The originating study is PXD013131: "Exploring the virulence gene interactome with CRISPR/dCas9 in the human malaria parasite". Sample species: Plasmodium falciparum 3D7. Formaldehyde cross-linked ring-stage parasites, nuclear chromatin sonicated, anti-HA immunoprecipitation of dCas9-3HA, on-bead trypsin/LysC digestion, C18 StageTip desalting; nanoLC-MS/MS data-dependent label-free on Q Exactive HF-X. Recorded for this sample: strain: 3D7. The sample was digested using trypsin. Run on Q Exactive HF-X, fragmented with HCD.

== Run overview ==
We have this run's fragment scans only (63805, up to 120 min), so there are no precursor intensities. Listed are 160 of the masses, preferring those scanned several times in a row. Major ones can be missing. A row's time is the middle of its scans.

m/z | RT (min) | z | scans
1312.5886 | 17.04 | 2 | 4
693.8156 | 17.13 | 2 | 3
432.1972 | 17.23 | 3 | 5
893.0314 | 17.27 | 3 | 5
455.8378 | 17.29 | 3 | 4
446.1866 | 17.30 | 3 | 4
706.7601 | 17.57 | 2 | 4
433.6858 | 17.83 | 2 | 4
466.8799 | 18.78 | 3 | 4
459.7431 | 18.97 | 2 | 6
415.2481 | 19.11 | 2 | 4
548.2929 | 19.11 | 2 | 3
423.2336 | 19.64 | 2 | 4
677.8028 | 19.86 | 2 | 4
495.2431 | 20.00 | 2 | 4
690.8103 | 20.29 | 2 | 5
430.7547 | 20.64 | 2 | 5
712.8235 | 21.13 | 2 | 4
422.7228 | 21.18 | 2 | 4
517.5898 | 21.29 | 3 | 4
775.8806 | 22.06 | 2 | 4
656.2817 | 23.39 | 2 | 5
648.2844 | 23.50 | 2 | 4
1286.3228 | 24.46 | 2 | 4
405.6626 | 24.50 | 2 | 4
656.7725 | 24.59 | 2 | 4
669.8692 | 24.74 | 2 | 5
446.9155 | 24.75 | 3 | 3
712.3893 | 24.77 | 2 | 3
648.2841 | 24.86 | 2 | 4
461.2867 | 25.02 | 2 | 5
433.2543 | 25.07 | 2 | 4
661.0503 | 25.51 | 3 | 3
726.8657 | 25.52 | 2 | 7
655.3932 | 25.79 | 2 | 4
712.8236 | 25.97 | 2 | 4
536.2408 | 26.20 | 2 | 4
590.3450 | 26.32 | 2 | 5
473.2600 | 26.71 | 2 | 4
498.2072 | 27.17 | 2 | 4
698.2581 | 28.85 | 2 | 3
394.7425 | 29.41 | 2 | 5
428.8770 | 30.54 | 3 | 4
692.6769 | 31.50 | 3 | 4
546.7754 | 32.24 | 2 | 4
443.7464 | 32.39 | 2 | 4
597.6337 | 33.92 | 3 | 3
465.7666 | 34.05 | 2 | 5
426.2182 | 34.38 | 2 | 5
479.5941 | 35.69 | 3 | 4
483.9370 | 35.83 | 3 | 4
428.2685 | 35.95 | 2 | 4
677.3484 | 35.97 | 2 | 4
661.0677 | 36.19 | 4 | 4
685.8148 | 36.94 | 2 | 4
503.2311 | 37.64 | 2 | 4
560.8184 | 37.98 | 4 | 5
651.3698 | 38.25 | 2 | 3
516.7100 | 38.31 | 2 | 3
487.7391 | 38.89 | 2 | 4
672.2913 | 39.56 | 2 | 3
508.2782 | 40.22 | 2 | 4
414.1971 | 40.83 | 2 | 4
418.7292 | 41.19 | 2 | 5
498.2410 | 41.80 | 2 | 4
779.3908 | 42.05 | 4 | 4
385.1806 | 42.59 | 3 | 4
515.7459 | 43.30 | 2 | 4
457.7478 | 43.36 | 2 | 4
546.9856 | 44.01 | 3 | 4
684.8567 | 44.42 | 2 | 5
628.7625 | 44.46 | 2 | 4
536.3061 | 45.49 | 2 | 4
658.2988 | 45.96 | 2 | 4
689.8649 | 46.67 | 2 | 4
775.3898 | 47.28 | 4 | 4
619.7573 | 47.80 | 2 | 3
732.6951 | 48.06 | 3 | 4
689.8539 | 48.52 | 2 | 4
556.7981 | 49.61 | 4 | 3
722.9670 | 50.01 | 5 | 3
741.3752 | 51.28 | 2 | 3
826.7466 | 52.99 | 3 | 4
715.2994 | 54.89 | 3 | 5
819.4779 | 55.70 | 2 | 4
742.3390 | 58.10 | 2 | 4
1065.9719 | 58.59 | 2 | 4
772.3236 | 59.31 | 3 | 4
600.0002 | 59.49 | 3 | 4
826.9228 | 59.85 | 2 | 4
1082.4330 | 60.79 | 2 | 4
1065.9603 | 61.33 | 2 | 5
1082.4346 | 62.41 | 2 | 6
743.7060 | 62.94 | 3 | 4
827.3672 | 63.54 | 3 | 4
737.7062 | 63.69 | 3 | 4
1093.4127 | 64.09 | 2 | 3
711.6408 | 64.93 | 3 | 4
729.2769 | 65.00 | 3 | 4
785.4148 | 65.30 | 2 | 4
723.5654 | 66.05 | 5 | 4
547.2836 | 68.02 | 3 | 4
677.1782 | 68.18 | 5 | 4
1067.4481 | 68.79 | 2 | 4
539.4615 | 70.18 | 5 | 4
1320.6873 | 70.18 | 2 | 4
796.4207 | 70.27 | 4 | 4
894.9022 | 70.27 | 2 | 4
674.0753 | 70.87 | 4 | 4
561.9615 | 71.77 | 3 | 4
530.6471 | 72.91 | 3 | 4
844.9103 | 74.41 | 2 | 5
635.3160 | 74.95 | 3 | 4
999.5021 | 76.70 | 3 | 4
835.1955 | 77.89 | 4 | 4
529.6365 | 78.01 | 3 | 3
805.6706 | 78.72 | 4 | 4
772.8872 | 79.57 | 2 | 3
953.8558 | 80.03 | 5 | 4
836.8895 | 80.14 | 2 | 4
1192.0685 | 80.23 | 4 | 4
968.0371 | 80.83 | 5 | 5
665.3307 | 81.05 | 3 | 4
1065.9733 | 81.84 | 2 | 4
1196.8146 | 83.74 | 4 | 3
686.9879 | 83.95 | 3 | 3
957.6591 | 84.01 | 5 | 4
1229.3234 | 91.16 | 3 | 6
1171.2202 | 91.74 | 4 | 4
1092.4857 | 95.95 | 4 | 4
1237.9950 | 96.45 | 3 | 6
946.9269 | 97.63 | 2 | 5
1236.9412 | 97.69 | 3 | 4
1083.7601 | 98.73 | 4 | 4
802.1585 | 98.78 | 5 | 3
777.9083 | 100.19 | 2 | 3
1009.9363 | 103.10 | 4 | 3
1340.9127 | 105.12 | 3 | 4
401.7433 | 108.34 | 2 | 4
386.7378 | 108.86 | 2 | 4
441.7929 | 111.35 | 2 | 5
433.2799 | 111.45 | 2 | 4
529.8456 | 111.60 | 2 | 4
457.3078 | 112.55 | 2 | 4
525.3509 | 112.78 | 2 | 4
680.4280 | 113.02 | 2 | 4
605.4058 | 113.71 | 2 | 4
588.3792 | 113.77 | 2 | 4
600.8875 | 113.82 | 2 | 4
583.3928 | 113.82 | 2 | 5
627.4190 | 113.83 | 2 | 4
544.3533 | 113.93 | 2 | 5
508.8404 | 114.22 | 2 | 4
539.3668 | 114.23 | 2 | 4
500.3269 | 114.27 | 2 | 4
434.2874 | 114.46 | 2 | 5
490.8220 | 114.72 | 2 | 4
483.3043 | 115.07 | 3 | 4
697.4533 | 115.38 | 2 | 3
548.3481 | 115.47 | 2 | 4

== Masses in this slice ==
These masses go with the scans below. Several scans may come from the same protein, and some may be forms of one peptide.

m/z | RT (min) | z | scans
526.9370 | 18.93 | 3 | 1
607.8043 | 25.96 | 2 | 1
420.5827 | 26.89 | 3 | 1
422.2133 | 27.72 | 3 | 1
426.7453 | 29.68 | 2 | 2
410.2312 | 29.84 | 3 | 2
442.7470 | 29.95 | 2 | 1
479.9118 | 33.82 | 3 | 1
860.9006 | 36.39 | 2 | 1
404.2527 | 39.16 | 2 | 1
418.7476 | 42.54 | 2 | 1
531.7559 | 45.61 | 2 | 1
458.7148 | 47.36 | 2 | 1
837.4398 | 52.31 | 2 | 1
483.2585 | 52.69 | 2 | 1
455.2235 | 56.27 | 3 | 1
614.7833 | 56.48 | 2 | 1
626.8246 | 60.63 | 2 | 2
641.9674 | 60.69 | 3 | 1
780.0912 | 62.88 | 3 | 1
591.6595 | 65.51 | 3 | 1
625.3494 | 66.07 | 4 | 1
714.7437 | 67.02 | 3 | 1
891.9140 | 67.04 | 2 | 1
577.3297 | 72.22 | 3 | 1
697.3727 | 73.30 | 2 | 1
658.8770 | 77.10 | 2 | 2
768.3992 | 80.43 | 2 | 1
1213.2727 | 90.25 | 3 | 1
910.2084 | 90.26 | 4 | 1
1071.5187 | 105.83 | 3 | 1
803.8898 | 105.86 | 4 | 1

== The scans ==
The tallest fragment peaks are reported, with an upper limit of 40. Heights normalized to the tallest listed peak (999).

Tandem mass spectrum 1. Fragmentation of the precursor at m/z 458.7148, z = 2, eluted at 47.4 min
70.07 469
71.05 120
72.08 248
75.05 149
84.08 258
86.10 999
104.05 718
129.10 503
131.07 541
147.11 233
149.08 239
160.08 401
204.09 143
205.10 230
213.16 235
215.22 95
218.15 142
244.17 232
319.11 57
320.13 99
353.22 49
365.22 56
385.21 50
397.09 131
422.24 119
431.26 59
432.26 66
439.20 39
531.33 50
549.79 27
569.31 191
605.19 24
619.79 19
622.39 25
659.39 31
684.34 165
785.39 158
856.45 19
Hits: {"MTDFGFAK": "secure"}
Source protein: cAMP-dependent protein kinase catalytic subunit (PF3D7_0934800, Q7K6A0)
Fragment assignments: 147.11 [y1]; 218.15 [y2]; 365.22 [y3]; 422.24 [y4]; 569.31 [y5]; 684.34 [y6]; 785.39 [y7]; 129.10 [y1-H2O]; 205.10 [a2]; 320.13 [a3]; 84.08 [imm(K-NH3)]; 104.05 [imm(M)]

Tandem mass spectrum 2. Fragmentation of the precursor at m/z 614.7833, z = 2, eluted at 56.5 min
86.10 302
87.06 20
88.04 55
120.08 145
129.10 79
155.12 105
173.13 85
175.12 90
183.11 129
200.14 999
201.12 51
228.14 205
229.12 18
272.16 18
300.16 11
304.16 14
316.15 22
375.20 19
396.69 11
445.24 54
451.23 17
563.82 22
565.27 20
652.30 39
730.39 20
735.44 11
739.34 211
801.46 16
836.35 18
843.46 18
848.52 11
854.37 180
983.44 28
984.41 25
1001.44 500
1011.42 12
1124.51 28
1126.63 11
Hits: {"NIFDSSNFER": "secure"}
Source protein: cAMP-dependent protein kinase catalytic subunit (PF3D7_0934800, Q7K6A0)
Fragment assignments: 175.12 [y1]; 304.16 [y2]; 451.23 [y3]; 565.27 [y4]; 652.30 [y5]; 739.34 [y6]; 854.37 [y7]; 1001.44 [y8]; 228.14 [b2]; 375.20 [b3]; 836.35 [y7-H2O]; 984.41 [y8-NH3]; 87.06 [a1]; 200.14 [a2]; 86.10 [imm(L/I)]; 88.04 [imm(D)]; 120.08 [imm(F)]

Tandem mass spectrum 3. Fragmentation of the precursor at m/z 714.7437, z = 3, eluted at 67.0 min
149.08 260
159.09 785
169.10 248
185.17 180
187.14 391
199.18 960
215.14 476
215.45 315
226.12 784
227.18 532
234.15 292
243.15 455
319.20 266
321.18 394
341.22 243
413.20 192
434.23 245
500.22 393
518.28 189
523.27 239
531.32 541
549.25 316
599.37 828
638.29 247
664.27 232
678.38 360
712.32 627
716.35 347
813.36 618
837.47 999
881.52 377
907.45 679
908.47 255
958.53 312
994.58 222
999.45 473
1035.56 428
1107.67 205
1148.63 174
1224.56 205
Hits: {"LLNKPSLDLLKNDFPLSSK": "secure"}
Source protein: Voltage-dependent anion-selective channel protein, putative (PF3D7_1432100, Q8ILE3)
Fragment assignments: 234.15 [y2]; 321.18 [y3]; 531.32 [y5]; 678.38 [y6]; 907.45 [y8]; 1035.56 [y9]; 518.28 [y9(2+)]; 1148.63 [y10]; 837.47 [y15(2+)]; 958.53 [y17(2+)]; 227.18 [b2]; 341.22 [b3]; 881.52 [b8]; 1107.67 [b10]; 199.18 [a2]; 243.15 [int NK]; 413.20 [int PSLD]

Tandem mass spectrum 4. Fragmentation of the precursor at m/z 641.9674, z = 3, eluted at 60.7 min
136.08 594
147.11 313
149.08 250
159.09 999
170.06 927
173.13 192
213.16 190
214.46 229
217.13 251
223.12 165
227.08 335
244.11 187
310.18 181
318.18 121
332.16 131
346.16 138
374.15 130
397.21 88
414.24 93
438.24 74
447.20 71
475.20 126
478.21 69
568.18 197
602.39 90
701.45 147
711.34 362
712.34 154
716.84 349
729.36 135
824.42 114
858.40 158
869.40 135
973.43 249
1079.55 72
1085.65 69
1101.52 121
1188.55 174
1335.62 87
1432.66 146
Hits: {"WGFTPFSKDEYQQYK": "secure"}
Source protein: 60S ribosomal protein L10, putative (PF3D7_1414300, Q8ILV2)
Fragment assignments: 147.11 [y1]; 310.18 [y2]; 438.24 [y3]; 729.36 [y5]; 858.40 [y6]; 973.43 [y7]; 1101.52 [y8]; 1188.55 [y9]; 1335.62 [y10]; 1432.66 [y11]; 716.84 [y11(2+)]; 869.40 [y14(2+)]; 244.11 [b2]; 712.34 [y5-NH3]; 478.21 [y7-H2O(2+)]; 332.16 [int PFS]; 136.08 [imm(Y)]; 159.09 [imm(W)]

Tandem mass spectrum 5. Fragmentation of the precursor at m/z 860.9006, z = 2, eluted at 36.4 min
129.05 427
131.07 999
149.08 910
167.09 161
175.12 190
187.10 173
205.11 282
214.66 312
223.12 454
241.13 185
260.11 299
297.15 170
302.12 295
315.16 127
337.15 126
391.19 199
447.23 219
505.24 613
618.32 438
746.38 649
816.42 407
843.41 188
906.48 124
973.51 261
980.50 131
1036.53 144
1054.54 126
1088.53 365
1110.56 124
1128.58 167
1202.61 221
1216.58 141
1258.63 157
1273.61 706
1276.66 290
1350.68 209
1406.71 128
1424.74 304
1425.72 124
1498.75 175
Hits: {"STMQGQDNIQINSER": "secure"}
Source protein: Major facilitator superfamily-related transporter, putative (PF3D7_0914700, Q8I305)
Fragment assignments: 175.12 [y1]; 391.19 [y3]; 505.24 [y4]; 618.32 [y5]; 746.38 [y6]; 973.51 [y8]; 1088.53 [y9]; 1273.61 [y11]; 302.12 [b3-H2O]; 297.15 [int INS-H2O]; 315.16 [int INS]

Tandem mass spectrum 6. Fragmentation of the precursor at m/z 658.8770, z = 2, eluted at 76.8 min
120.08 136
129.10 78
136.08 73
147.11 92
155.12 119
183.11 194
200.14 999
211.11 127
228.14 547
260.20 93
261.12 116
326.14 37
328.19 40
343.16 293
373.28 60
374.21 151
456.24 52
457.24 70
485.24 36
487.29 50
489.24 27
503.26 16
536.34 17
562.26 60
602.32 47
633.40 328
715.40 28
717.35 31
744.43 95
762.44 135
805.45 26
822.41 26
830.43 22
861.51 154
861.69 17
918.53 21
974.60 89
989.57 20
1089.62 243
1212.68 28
Hits: {"NLDLVEPYILK": "secure"}
Source protein: 40S ribosomal protein S16, putative (PF3D7_0813900, Q8IAX5)
Fragment assignments: 147.11 [y1]; 260.20 [y2]; 373.28 [y3]; 536.34 [y4]; 633.40 [y5]; 762.44 [y6]; 861.51 [y7]; 974.60 [y8]; 1089.62 [y9]; 228.14 [b2]; 343.16 [b3]; 456.24 [b4]; 129.10 [y1-H2O]; 744.43 [y6-H2O]; 211.11 [b2-NH3]; 326.14 [b3-NH3]; 200.14 [a2]; 261.12 [int PY]; 328.19 [int DLV]; 374.21 [int PYI]; 487.29 [int PYIL]; 489.24 [int VEPY]; 136.08 [imm(Y)]

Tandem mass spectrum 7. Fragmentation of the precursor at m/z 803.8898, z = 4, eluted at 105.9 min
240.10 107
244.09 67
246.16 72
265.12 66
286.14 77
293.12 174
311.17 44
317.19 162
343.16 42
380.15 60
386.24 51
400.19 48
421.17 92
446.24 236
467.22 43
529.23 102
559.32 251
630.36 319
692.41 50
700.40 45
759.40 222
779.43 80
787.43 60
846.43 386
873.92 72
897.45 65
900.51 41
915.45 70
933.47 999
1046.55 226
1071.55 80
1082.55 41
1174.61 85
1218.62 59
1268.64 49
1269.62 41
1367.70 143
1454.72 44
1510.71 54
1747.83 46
Hits: {"ADVNEFSGVVHLVSYEYEQISSEALEAAR": "secure"}
Source protein: 60S ribosomal protein L10, putative (PF3D7_1414300, Q8ILV2)
Fragment assignments: 246.16 [y2]; 317.19 [y3]; 446.24 [y4]; 559.32 [y5]; 630.36 [y6]; 759.40 [y7]; 846.43 [y8]; 933.47 [y9]; 1046.55 [y10]; 1174.61 [y11]; 286.14 [b3]; 400.19 [b4]; 529.23 [b5]; 1268.64 [b12]; 1367.70 [b13]; 1454.72 [b14]; 873.92 [b16(2+)]; 915.45 [y9-H2O]; 1510.71 [b28-H2O(2+)]; 244.09 [int NE]; 265.12 [int YE-CO]; 293.12 [int YE]; 343.16 [int VNE]; 380.15 [int SYE]; 421.17 [int YEQ]

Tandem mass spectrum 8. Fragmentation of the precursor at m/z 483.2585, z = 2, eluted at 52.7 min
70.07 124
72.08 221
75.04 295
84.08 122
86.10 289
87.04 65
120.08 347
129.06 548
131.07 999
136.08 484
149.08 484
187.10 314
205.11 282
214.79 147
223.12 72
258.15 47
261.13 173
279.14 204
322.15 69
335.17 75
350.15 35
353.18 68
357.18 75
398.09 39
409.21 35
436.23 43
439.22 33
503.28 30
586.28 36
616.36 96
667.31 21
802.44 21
Hits: {"YWINEIK": "probable"}
Source protein: Ras-related protein Rab-5B (RAB5b, Q76NM7)
Fragment assignments: 503.28 [y4]; 616.36 [y5]; 802.44 [y6]; 350.15 [b2]; 322.15 [a2]; 84.08 [imm(K-NH3)]; 86.10 [imm(L/I)]; 136.08 [imm(Y)]

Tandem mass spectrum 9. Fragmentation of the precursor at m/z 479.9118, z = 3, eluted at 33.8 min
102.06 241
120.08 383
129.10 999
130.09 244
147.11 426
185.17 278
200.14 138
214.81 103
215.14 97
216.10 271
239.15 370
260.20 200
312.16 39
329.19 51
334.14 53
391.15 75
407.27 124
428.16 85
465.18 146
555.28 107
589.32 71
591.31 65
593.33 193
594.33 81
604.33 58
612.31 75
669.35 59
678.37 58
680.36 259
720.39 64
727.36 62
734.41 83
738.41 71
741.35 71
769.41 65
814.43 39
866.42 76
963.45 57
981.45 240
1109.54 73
Hits: {"TNIKDGESGEFLK": "secure"}
Source protein: High molecular weight rhoptry protein 3 (RhopH3, Q8I395)
Fragment assignments: 147.11 [y1]; 260.20 [y2]; 407.27 [y3]; 593.33 [y5]; 680.36 [y6]; 866.42 [y8]; 981.45 [y9]; 1109.54 [y10]; 555.28 [y10(2+)]; 216.10 [b2]; 129.10 [y1-H2O]; 130.09 [y1-NH3]; 963.45 [y9-H2O]; 312.16 [b3-NH3]; 334.14 [int GEF]; 102.06 [imm(E)]; 120.08 [imm(F)]

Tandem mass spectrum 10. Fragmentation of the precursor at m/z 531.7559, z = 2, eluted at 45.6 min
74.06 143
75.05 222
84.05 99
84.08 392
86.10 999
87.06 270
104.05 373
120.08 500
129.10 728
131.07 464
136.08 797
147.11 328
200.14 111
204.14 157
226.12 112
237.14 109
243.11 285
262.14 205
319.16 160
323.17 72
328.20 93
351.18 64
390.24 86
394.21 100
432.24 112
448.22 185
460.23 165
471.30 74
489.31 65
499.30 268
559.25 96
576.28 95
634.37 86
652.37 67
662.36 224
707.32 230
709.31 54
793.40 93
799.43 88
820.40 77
Hits: {"AGNLMQWDK": "secure"}
Source protein: glutamate--tRNA ligase (PF3D7_1349200, Q8IDK7)
Fragment assignments: 147.11 [y1]; 262.14 [y2]; 448.22 [y3]; 576.28 [y4]; 707.32 [y5]; 820.40 [y6]; 243.11 [b3]; 129.10 [y1-H2O]; 559.25 [y4-NH3]; 84.05 [imm(Q-NH3)]; 84.08 [imm(K-NH3)]; 86.10 [imm(L/I)]; 87.06 [imm(N)]; 104.05 [imm(M)]

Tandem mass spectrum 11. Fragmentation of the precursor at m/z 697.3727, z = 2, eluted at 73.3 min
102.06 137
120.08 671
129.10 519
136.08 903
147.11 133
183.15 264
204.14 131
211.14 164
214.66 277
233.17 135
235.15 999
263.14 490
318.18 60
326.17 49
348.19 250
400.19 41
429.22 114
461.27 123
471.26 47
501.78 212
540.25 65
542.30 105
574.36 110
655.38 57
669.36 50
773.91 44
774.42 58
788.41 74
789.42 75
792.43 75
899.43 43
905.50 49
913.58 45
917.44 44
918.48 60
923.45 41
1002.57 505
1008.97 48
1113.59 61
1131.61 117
Hits: {"VYEPLW[Dioxidation]LIGSGK": "probable"}
Source protein: 40S ribosomal protein S16, putative (PF3D7_0813900, Q8IAX5)
Fragment assignments: 147.11 [y1]; 204.14 [y2]; 348.19 [y4]; 461.27 [y5]; 574.36 [y6]; 792.43 [y7]; 905.50 [y8]; 1002.57 [y9]; 501.78 [y9(2+)]; 1131.61 [y10]; 263.14 [b2]; 129.10 [y1-H2O]; 774.42 [y7-H2O]; 1113.59 [y10-H2O]; 235.15 [a2]; 183.15 [int PL-CO]; 211.14 [int PL]; 429.22 [int PLW[Dioxidation]]; 542.30 [int PLW[Dioxidation]L]; 102.06 [imm(E)]; 136.08 [imm(Y)]

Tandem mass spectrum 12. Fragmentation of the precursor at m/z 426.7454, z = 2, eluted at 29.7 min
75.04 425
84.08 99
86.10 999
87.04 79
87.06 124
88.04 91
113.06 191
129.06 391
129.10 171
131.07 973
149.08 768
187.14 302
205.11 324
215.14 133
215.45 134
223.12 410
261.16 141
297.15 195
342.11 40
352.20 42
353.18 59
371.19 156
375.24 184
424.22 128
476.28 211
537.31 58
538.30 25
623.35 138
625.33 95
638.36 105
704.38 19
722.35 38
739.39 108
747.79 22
Hits: {"LTTLYNK": "secure"}
Source protein: 26S proteasome regulatory subunit RPN11, putative (PF3D7_1368100, Q8ID28)
Fragment assignments: 261.16 [y2]; 424.22 [y3]; 537.31 [y4]; 638.36 [y5]; 739.39 [y6]; 215.14 [b2]; 129.10 [y1-H2O]; 187.14 [a2]; 84.08 [imm(K-NH3)]; 86.10 [imm(L/I)]; 87.06 [imm(N)]

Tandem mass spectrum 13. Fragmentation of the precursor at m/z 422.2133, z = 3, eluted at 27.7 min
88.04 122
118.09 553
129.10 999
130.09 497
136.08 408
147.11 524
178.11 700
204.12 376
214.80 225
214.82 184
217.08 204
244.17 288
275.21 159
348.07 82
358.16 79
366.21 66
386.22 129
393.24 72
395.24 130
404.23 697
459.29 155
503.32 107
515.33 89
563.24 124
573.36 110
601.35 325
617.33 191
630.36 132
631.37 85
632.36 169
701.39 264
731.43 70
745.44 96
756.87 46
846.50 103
Hits: {"SSDETLEDIKK": "secure"}
Source protein: 26S proteasome regulatory subunit RPN11, putative (PF3D7_1368100, Q8ID28)
Fragment assignments: 147.11 [y1]; 275.21 [y2]; 503.32 [y4]; 632.36 [y5]; 745.44 [y6]; 846.50 [y7]; 129.10 [y1-H2O]; 130.09 [y1-NH3]; 88.04 [imm(D)]

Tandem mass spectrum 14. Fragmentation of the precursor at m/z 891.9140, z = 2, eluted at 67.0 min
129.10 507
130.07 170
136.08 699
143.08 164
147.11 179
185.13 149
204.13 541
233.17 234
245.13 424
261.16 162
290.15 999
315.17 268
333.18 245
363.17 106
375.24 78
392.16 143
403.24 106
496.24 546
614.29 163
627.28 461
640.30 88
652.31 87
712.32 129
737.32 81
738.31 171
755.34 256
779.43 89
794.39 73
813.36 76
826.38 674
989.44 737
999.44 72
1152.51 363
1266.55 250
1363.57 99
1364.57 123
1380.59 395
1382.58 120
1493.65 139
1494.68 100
Hits: {"AAFLNNYYAQMYEGK": "secure"}
Source protein: glutamate--tRNA ligase (PF3D7_1349200, Q8IDK7)
Fragment assignments: 147.11 [y1]; 204.13 [y2]; 333.18 [y3]; 496.24 [y4]; 627.28 [y5]; 755.34 [y6]; 826.38 [y7]; 989.44 [y8]; 1152.51 [y9]; 1266.55 [y10]; 1380.59 [y11]; 143.08 [b2]; 290.15 [b3]; 403.24 [b4]; 794.39 [b7]; 129.10 [y1-H2O]; 315.17 [y3-H2O]; 738.31 [y6-NH3]; 1363.57 [y11-NH3]; 614.29 [b6-NH3]; 233.17 [int FL-CO]; 261.16 [int FL]; 363.17 [int YAQ]; 392.16 [int NNY]; 136.08 [imm(Y)]; 1364.57 [y11-NH3 M+1]

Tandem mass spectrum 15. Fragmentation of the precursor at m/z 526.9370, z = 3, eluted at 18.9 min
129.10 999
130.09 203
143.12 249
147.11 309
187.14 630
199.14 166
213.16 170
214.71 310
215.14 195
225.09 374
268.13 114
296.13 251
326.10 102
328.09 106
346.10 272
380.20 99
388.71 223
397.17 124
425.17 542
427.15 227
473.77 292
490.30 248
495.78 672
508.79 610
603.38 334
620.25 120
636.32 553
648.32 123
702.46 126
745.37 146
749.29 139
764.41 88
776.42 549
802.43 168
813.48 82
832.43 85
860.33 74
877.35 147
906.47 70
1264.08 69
Hits: {"KDSDSSEQVLTNKK": "probable"}
Source protein: cAMP-dependent protein kinase catalytic subunit (PF3D7_0934800, Q7K6A0)
Fragment assignments: 147.11 [y1]; 490.30 [y4]; 603.38 [y5]; 702.46 [y6]; 620.25 [b6]; 749.29 [b7]; 877.35 [b8]; 129.10 [y1-H2O]; 130.09 [y1-NH3]; 813.48 [y7-NH3]; 860.33 [b8-NH3]

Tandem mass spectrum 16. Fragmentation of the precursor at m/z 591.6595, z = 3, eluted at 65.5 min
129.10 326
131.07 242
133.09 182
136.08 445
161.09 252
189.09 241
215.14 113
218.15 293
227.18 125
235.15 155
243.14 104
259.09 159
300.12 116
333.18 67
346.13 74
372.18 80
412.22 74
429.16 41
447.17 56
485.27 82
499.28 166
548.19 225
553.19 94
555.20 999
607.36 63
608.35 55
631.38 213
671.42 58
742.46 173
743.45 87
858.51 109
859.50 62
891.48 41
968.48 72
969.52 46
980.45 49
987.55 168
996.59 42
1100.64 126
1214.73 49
Hits: {"TSEEILLENIGKIDAK": "secure"}
Source protein: 26S proteasome regulatory subunit RPN11, putative (PF3D7_1368100, Q8ID28)
Fragment assignments: 218.15 [y2]; 333.18 [y3]; 631.38 [y6]; 858.51 [y8]; 987.55 [y9]; 1100.64 [y10]; 607.36 [y11(2+)]; 189.09 [b2]; 447.17 [b4]; 129.10 [y1-H2O]; 300.12 [b3-H2O]; 429.16 [b4-H2O]; 161.09 [a2]; 346.13 [int SEE]; 372.18 [int EEI]; 485.27 [int EEIL]

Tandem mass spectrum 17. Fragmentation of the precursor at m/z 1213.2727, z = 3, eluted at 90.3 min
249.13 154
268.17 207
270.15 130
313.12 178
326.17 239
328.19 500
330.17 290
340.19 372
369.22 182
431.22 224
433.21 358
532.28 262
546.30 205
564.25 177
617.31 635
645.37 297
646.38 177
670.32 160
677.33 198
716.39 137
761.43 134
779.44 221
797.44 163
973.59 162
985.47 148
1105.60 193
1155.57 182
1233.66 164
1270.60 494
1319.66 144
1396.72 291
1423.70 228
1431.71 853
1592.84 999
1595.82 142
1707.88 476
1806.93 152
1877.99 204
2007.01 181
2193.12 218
Hits: {"IVDVFAMPQSGNSVSVEAVDPVYQTNMLEELKK": "probable"}
Source protein: 26S proteasome regulatory subunit RPN11, putative (PF3D7_1368100, Q8ID28)
Fragment assignments: 646.38 [y5]; 1105.60 [y9]; 1233.66 [y10]; 1396.72 [y11]; 1592.84 [y13]; 1707.88 [y14]; 1806.93 [y15]; 1877.99 [y16]; 2007.01 [y17]; 2193.12 [y19]; 1431.71 [y26(2+)]; 328.19 [b3]; 645.37 [b6]; 433.21 [int DVFA]

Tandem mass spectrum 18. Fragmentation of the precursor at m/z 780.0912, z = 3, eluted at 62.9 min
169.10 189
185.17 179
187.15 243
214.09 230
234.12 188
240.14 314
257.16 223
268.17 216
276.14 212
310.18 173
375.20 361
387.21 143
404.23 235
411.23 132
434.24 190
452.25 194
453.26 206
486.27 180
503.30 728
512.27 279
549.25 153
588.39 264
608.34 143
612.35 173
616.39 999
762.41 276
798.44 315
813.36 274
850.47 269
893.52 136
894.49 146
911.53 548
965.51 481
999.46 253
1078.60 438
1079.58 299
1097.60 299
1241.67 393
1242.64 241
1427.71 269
Hits: {"KANINVASIWYLDNKNTFVK": "probable"}
Source protein: Voltage-dependent anion-selective channel protein, putative (PF3D7_1432100, Q8ILE3)
Fragment assignments: 608.34 [y5]; 850.47 [y7]; 965.51 [y8]; 1078.60 [y9]; 1241.67 [y10]; 1427.71 [y11]; 798.44 [b8]; 911.53 [b9]; 1097.60 [b10]; 762.41 [y12-NH3(2+)]; 893.52 [b9-H2O]; 894.49 [b9-NH3]; 1079.58 [b10-H2O]; 1242.64 [b11-H2O]; 387.21 [int SIW]

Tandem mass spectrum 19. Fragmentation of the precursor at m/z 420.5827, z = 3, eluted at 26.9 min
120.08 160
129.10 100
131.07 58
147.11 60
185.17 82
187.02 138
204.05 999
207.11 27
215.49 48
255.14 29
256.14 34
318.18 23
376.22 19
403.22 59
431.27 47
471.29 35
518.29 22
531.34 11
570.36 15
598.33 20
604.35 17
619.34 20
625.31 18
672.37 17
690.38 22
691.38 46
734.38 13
Hits: {"KTAVAVATVTNGK": "probable"}
Source protein: 40S ribosomal protein S16, putative (PF3D7_0813900, Q8IAX5)
Fragment assignments: 147.11 [y1]; 318.18 [y3]; 518.29 [y5]; 619.34 [y6]; 690.38 [y7]; 471.29 [b5]; 570.36 [b6]; 129.10 [y1-H2O]; 672.37 [y7-H2O]

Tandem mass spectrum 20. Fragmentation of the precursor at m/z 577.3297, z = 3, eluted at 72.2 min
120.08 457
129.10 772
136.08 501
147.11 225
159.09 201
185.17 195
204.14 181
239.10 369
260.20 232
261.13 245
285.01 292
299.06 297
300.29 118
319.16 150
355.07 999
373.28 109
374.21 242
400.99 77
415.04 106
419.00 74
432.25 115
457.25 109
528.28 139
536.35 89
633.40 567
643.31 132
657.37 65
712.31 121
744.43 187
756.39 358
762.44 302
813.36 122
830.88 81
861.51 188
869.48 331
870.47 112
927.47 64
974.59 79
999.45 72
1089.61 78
Compared with scan 6, the neutral mass is about 413.23 Da heavier. Recurring here: that scan's y2, y3, y4, y5, y6, y7, y8 and y9. Shifted by that mass: that scan's b3 to 756.39 (b7 here), b4 to 869.48 (b8 here).
Hits: {"LN[Deamidated]GKNLDLVEPYILK": "probable", "LNGKN[Deamidated]LDLVEPYILK": "outside chance"}
Source protein: 40S ribosomal protein S16, putative (PF3D7_0813900, Q8IAX5)
Fragment assignments (first sequence): 147.11 [y1]; 260.20 [y2]; 373.28 [y3]; 536.35 [y4]; 633.40 [y5]; 762.44 [y6]; 861.51 [y7]; 974.59 [y8]; 1089.61 [y9]; 528.28 [b5]; 756.39 [b7]; 869.48 [b8]; 129.10 [y1-H2O]; 744.43 [y6-H2O]; 374.21 [int PYI]; 136.08 [imm(Y)]

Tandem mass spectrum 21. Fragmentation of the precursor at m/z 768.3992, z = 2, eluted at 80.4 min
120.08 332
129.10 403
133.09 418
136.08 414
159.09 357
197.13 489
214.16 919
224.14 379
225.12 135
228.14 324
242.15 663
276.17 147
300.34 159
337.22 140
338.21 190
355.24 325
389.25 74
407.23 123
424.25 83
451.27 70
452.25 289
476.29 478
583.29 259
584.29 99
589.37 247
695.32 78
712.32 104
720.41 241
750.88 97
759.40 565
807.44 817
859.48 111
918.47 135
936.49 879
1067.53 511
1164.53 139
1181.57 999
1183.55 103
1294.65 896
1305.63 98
Hits: {"QLLNMESMISLTR": "secure"}
Source protein: High molecular weight rhoptry protein 3 (RhopH3, Q8I395)
Fragment assignments: 276.17 [y2]; 389.25 [y3]; 476.29 [y4]; 589.37 [y5]; 720.41 [y6]; 807.44 [y7]; 936.49 [y8]; 1067.53 [y9]; 1181.57 [y10]; 1294.65 [y11]; 242.15 [b2]; 355.24 [b3]; 918.47 [y8-H2O]; 1164.53 [y10-NH3]; 224.14 [b2-H2O]; 225.12 [b2-NH3]; 337.22 [b3-H2O]; 338.21 [b3-NH3]; 451.27 [b4-H2O]; 452.25 [b4-NH3]; 583.29 [b5-NH3]; 214.16 [a2]; 759.40 [parent-H2O(2+)]; 228.14 [int LN]

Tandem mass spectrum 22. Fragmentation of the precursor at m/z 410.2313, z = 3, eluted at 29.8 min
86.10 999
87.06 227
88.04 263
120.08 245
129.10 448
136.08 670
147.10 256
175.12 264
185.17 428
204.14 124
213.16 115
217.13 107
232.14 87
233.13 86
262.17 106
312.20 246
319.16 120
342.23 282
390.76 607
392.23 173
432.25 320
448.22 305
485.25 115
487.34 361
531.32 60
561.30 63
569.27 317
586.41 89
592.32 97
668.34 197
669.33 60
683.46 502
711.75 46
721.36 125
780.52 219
Hits: {"NGNYPPVAIKR": "secure"}
Source protein: cAMP-dependent protein kinase catalytic subunit (PF3D7_0934800, Q7K6A0)
Fragment assignments: 175.12 [y1]; 487.34 [y4]; 586.41 [y5]; 683.46 [y6]; 342.23 [y6(2+)]; 780.52 [y7]; 390.76 [y7(2+)]; 87.06 [a1]; 86.10 [imm(L/I)]; 136.08 [imm(Y)]

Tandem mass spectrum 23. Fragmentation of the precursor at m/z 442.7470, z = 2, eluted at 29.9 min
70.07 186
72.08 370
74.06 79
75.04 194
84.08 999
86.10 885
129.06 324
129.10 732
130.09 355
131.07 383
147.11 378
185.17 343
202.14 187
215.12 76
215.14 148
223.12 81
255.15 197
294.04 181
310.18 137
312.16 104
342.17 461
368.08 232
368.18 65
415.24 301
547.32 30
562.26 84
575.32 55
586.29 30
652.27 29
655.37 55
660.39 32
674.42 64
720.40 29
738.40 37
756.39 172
Hits: {"KGLEFYK": "probable"}
Source protein: High molecular weight rhoptry protein 3 (RhopH3, Q8I395) (or a close relative)
Fragment assignments: 147.11 [y1]; 310.18 [y2]; 586.29 [y4]; 756.39 [y6]; 575.32 [b5]; 129.10 [y1-H2O]; 130.09 [y1-NH3]; 84.08 [imm(K-NH3)]; 86.10 [imm(L/I)]

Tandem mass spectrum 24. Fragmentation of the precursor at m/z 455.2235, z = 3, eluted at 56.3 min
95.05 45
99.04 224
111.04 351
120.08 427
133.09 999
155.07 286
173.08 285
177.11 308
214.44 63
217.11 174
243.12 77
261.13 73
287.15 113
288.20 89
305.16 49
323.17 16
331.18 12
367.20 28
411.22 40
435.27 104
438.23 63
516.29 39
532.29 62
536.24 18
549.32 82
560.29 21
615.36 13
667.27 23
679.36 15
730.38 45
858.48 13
Hits: {"MKYEDFNFIR at M+1": "probable"}
Source protein: cAMP-dependent protein kinase catalytic subunit (PF3D7_0934800, Q7K6A0)
Fragment assignments: 288.20 [y2]; 435.27 [y3]; 549.32 [y4]; 667.27 [b5]; 532.29 [y4-NH3]; 679.36 [y5-NH3]; 120.08 [imm(F)]

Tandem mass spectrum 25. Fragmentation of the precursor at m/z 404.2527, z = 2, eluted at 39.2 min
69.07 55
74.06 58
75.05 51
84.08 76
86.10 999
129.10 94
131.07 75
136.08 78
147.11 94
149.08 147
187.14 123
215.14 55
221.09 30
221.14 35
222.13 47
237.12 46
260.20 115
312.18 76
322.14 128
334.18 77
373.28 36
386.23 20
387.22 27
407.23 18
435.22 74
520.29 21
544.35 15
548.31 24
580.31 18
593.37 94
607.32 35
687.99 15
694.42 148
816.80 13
Hits: {"GYTLILK": "uncertain", "SSFLLLK": "outside chance"}
Source protein: WD repeat-containing protein, putative (PF3D7_1410300, Q8ILZ2), if the peptide is right
Fragment assignments (first sequence): 147.11 [y1]; 260.20 [y2]; 373.28 [y3]; 221.09 [b2]; 322.14 [b3]; 435.22 [b4]; 548.31 [b5]; 129.10 [y1-H2O]; 187.14 [int TL-CO]; 215.14 [int TL]; 74.06 [imm(T)]; 84.08 [imm(K-NH3)]; 86.10 [imm(L/I)]; 136.08 [imm(Y)]

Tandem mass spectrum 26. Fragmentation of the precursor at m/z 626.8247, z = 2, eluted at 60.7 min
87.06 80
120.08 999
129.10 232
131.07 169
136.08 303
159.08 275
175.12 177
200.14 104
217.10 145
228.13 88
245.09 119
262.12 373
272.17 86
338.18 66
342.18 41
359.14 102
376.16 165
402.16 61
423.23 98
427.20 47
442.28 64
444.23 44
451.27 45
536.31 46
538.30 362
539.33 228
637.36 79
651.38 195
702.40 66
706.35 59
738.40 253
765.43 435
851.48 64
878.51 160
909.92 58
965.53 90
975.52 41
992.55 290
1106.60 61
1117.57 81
Hits: {"TGENITTLFEK": "secure"}
Source protein: Ras-related protein Rab-5B (RAB5b, Q76NM7)
Fragment assignments: 423.23 [y3]; 536.31 [y4]; 637.36 [y5]; 738.40 [y6]; 851.48 [y7]; 965.53 [y8]; 159.08 [b2]; 402.16 [b4]; 129.10 [y1-H2O]; 87.06 [imm(N)]; 120.08 [imm(F)]

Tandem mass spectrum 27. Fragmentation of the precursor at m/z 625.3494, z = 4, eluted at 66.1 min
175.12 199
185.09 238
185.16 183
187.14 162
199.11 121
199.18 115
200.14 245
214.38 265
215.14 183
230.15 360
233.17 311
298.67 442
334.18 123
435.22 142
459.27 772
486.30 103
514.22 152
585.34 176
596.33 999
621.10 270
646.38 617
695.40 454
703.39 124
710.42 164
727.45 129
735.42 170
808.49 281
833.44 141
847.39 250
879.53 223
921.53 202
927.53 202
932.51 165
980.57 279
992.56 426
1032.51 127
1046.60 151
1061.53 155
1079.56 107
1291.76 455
Hits: {"QTTSNIGYLTKPTLTALVHGLNR": "probable"}
Source protein: 26S proteasome regulatory subunit RPN11, putative (PF3D7_1368100, Q8ID28)
Fragment assignments: 175.12 [y1]; 459.27 [y4]; 596.33 [y5]; 298.67 [y5(2+)]; 695.40 [y6]; 808.49 [y7]; 879.53 [y8]; 980.57 [y9]; 1291.76 [y12]; 646.38 [y12(2+)]; 710.42 [y13(2+)]; 927.53 [y17(2+)]; 1079.56 [b10]; 514.22 [b5-H2O]; 847.39 [b8-H2O]; 1061.53 [b10-H2O]; 621.10 [parent-NH3(4+)]; 187.14 [int LT-CO]; 199.11 [int PT]; 215.14 [int LT]; 230.15 [int TK]; 334.18 [int IGY]; 435.22 [int GYLT]

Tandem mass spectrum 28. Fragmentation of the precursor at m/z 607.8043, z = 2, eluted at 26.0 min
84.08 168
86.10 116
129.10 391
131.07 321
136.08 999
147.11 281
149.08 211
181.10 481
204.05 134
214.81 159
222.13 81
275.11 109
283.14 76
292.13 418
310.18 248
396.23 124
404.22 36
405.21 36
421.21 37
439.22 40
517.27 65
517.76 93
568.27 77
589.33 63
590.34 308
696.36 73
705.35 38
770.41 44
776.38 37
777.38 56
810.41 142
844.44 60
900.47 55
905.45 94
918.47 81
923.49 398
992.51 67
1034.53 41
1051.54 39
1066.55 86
Hits: {"YQLNKEEYK": "secure"}
Source protein: High molecular weight rhoptry protein 3 (RhopH3, Q8I395)
Fragment assignments: 147.11 [y1]; 310.18 [y2]; 439.22 [y3]; 568.27 [y4]; 696.36 [y5]; 810.41 [y6]; 923.49 [y7]; 1051.54 [y8]; 292.13 [b2]; 405.21 [b3]; 905.45 [b7]; 129.10 [y1-H2O]; 421.21 [y3-H2O]; 1034.53 [y8-NH3]; 517.27 [y8-H2O(2+)]; 517.76 [y8-NH3(2+)]; 275.11 [b2-NH3]; 84.08 [imm(K-NH3)]; 86.10 [imm(L/I)]; 136.08 [imm(Y)]

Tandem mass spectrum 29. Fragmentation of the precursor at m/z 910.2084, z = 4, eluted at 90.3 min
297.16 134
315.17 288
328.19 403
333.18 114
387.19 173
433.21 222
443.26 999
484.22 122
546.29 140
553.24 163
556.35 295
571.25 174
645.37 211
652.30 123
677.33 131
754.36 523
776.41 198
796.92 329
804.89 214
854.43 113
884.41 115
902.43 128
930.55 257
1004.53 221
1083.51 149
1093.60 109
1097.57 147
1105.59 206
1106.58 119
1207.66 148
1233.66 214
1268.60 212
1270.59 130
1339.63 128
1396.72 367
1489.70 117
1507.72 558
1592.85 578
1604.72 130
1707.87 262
Same neutral mass as scan 17, in a different charge state and at about the same time. Recurring here: scan 17's b3, b6, y9, y10, y11, y13 and y14.
Hits: {"IVDVFAMPQSGNSVSVEAVDPVYQTNMLEELKK": "probable"}
Source protein: 26S proteasome regulatory subunit RPN11, putative (PF3D7_1368100, Q8ID28)
Fragment assignments: 1105.59 [y9]; 1233.66 [y10]; 1396.72 [y11]; 1592.85 [y13]; 796.92 [y13(2+)]; 1707.87 [y14]; 854.43 [y14(2+)]; 328.19 [b3]; 645.37 [b6]; 776.41 [b7]; 387.19 [int SVEA]; 433.21 [int DVFA]; 484.22 [int PQSGN]; 571.25 [int PQSGNS]

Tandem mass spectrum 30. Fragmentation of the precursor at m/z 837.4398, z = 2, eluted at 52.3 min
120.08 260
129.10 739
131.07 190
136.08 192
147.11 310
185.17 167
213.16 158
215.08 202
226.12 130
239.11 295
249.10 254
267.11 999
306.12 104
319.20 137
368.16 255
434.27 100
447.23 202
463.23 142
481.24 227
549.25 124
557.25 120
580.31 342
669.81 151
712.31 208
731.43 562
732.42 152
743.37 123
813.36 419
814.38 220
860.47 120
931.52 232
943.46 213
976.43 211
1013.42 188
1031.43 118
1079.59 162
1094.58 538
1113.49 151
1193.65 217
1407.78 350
Hits: {"HETLVYAEPSISSLK": "secure"}
Source protein: glutamate--tRNA ligase (PF3D7_1349200, Q8IDK7)
Fragment assignments: 147.11 [y1]; 434.27 [y4]; 731.43 [y7]; 860.47 [y8]; 931.52 [y9]; 1094.58 [y10]; 1193.65 [y11]; 1407.78 [y13]; 267.11 [b2]; 368.16 [b3]; 481.24 [b4]; 580.31 [b5]; 743.37 [b6]; 943.46 [b8]; 129.10 [y1-H2O]; 249.10 [b2-H2O]; 463.23 [b4-H2O]; 239.11 [a2]; 185.17 [int LV-CO]; 213.16 [int LV]; 136.08 [imm(Y)]

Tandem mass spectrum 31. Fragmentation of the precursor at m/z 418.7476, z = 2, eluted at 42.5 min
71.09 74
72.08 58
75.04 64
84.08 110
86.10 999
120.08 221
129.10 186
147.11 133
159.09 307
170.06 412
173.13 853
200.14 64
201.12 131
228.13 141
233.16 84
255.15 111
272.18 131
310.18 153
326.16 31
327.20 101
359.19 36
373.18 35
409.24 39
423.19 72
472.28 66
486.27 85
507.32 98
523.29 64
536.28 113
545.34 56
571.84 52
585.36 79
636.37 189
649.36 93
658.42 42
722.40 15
Hits: {"SILNVYK": "secure"}
Source protein: glutamate--tRNA ligase (PF3D7_1349200, Q8IDK7)
Fragment assignments: 147.11 [y1]; 310.18 [y2]; 409.24 [y3]; 523.29 [y4]; 636.37 [y5]; 201.12 [b2]; 129.10 [y1-H2O]; 173.13 [a2]; 228.13 [int LN]; 327.20 [int LNV]; 72.08 [imm(V)]; 84.08 [imm(K-NH3)]; 86.10 [imm(L/I)]

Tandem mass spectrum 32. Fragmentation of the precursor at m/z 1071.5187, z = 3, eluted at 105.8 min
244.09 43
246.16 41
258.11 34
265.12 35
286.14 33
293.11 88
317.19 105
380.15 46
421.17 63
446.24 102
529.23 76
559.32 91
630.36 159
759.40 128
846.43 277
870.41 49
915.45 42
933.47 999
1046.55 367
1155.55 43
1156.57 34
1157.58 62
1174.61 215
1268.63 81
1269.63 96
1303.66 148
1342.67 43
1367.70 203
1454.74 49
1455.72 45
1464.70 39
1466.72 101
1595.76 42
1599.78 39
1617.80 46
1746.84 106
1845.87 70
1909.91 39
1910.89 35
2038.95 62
The same neutral mass as scan 7, at another charge and at about the same time. The peaks in common include that scan's y4, y5, y6, y7, y8, y9, y10 and y11.
Hits: {"ADVNEFSGVVHLVSYEYEQISSEALEAAR": "secure"}
Source protein: 60S ribosomal protein L10, putative (PF3D7_1414300, Q8ILV2)
Fragment assignments: 246.16 [y2]; 317.19 [y3]; 446.24 [y4]; 559.32 [y5]; 630.36 [y6]; 759.40 [y7]; 846.43 [y8]; 933.47 [y9]; 1046.55 [y10]; 1174.61 [y11]; 1303.66 [y12]; 1466.72 [y13]; 1595.76 [y14]; 1845.87 [y16]; 1342.67 [y24(2+)]; 286.14 [b3]; 529.23 [b5]; 1155.55 [b11]; 1268.63 [b12]; 1367.70 [b13]; 1454.74 [b14]; 1617.80 [b15]; 1746.84 [b16]; 1909.91 [b17]; 2038.95 [b18]; 915.45 [y9-H2O]; 1157.58 [y11-NH3]; 1599.78 [b15-H2O]; 244.09 [int NE]; 265.12 [int YE-CO]; 293.11 [int YE]; 380.15 [int SYE]; 421.17 [int YEQ]; 1269.63 [b12 M+1]

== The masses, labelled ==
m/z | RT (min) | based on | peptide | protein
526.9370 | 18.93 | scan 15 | KDSDSSEQVLTNKK | cAMP-dependent protein kinase catalytic subunit (Q7K6A0)
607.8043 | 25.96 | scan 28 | YQLNKEEYK | RhopH3
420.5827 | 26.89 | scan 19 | KTAVAVATVTNGK | 40S ribosomal protein S16, putative (Q8IAX5)
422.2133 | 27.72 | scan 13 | SSDETLEDIKK | 26S proteasome regulatory subunit RPN11, putative (Q8ID28)
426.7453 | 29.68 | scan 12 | LTTLYNK | 26S proteasome regulatory subunit RPN11, putative (Q8ID28)
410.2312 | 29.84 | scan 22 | NGNYPPVAIKR | cAMP-dependent protein kinase catalytic subunit (Q7K6A0)
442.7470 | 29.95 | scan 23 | KGLEFYK | RhopH3 (or a close relative)
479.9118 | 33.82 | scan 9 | TNIKDGESGEFLK | RhopH3
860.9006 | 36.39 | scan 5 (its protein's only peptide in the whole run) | STMQGQDNIQINSER | Major facilitator superfamily-related transporter, putative (Q8I305) (rests on one peptide)
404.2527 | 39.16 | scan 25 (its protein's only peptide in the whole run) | GYTLILK (only a guess) | WD repeat-containing protein, putative (Q8ILZ2), if the peptide is right (rests on one peptide)
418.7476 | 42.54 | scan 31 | SILNVYK | glutamate--tRNA ligase (Q8IDK7)
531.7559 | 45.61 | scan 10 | AGNLMQWDK | glutamate--tRNA ligase (Q8IDK7)
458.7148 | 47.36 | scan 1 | MTDFGFAK | cAMP-dependent protein kinase catalytic subunit (Q7K6A0)
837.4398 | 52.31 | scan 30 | HETLVYAEPSISSLK | glutamate--tRNA ligase (Q8IDK7)
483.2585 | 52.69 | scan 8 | YWINEIK | RAB5b
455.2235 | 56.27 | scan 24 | MKYEDFNFIR at M+1 | cAMP-dependent protein kinase catalytic subunit (Q7K6A0)
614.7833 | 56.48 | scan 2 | NIFDSSNFER | cAMP-dependent protein kinase catalytic subunit (Q7K6A0)
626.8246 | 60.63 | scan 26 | TGENITTLFEK | RAB5b
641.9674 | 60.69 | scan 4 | WGFTPFSKDEYQQYK | 60S ribosomal protein L10, putative (Q8ILV2)
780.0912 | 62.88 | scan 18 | KANINVASIWYLDNKNTFVK | Voltage-dependent anion-selective channel protein, putative (Q8ILE3)
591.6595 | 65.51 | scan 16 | TSEEILLENIGKIDAK | 26S proteasome regulatory subunit RPN11, putative (Q8ID28)
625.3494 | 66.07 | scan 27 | QTTSNIGYLTKPTLTALVHGLNR | 26S proteasome regulatory subunit RPN11, putative (Q8ID28)
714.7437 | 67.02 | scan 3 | LLNKPSLDLLKNDFPLSSK | Voltage-dependent anion-selective channel protein, putative (Q8ILE3)
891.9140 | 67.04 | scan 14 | AAFLNNYYAQMYEGK | glutamate--tRNA ligase (Q8IDK7)
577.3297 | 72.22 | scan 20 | LN[Deamidated]GKNLDLVEPYILK (site uncertain) | 40S ribosomal protein S16, putative (Q8IAX5)
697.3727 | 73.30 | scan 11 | VYEPLW[Dioxidation]LIGSGK | 40S ribosomal protein S16, putative (Q8IAX5)
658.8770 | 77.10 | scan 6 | NLDLVEPYILK | 40S ribosomal protein S16, putative (Q8IAX5)
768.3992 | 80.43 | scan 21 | QLLNMESMISLTR | RhopH3
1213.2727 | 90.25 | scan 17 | IVDVFAMPQSGNSVSVEAVDPVYQTNMLEELKK | 26S proteasome regulatory subunit RPN11, putative (Q8ID28)
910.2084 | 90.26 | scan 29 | IVDVFAMPQSGNSVSVEAVDPVYQTNMLEELKK | 26S proteasome regulatory subunit RPN11, putative (Q8ID28)
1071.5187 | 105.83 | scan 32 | ADVNEFSGVVHLVSYEYEQISSEALEAAR | 60S ribosomal protein L10, putative (Q8ILV2)
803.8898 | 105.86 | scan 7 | ADVNEFSGVVHLVSYEYEQISSEALEAAR | 60S ribosomal protein L10, putative (Q8ILV2)

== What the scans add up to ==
- Scans 1, 2, 15, 22 and 24: 5 peptides of cAMP-dependent protein kinase catalytic subunit (PF3D7_0934800, Q7K6A0). These scans cover residues 13-26, 29-38, 55-65, 174-181 and 312-321 of its 342 residues.
- Scans 3 and 18: 2 peptides of Voltage-dependent anion-selective channel protein, putative (PF3D7_1432100, Q8ILE3). These scans cover residues 6-24 and 220-239 of its 289 residues.
- Scans 4, 7 and 32: 2 peptides of 60S ribosomal protein L10, putative (PF3D7_1414300, Q8ILV2). These scans cover residues 41-69 and 171-185 of its 219 residues.
- Scans 6, 11, 19 and 20: 4 peptides of 40S ribosomal protein S16, putative (PF3D7_0813900, Q8IAX5). These scans cover residues 15-27, 32-46 and 49-60 of its 144 residues.
- Scans 8 and 26: 2 peptides of Ras-related protein Rab-5B (RAB5b, Q76NM7). These scans cover residues 128-134 and 179-189 of its 207 residues.
- Scans 9, 21, 23 and 28: 4 peptides of High molecular weight rhoptry protein 3 (RhopH3, Q8I395). These scans cover residues 165-186, 490-502 and 846-852 of its 897 residues. 1 of the peptides could also come from a close relative.
- Scans 10, 14, 30 and 31: 4 peptides of glutamate--tRNA ligase (PF3D7_1349200, Q8IDK7). These scans cover residues 22-28, 330-344, 597-605 and 767-781 of its 863 residues.
- Scans 12, 13, 16, 17, 27 and 29: 5 peptides of 26S proteasome regulatory subunit RPN11, putative (PF3D7_1368100, Q8ID28). These scans cover residues 71-103, 178-200, 242-259 and 268-283 of its 311 residues.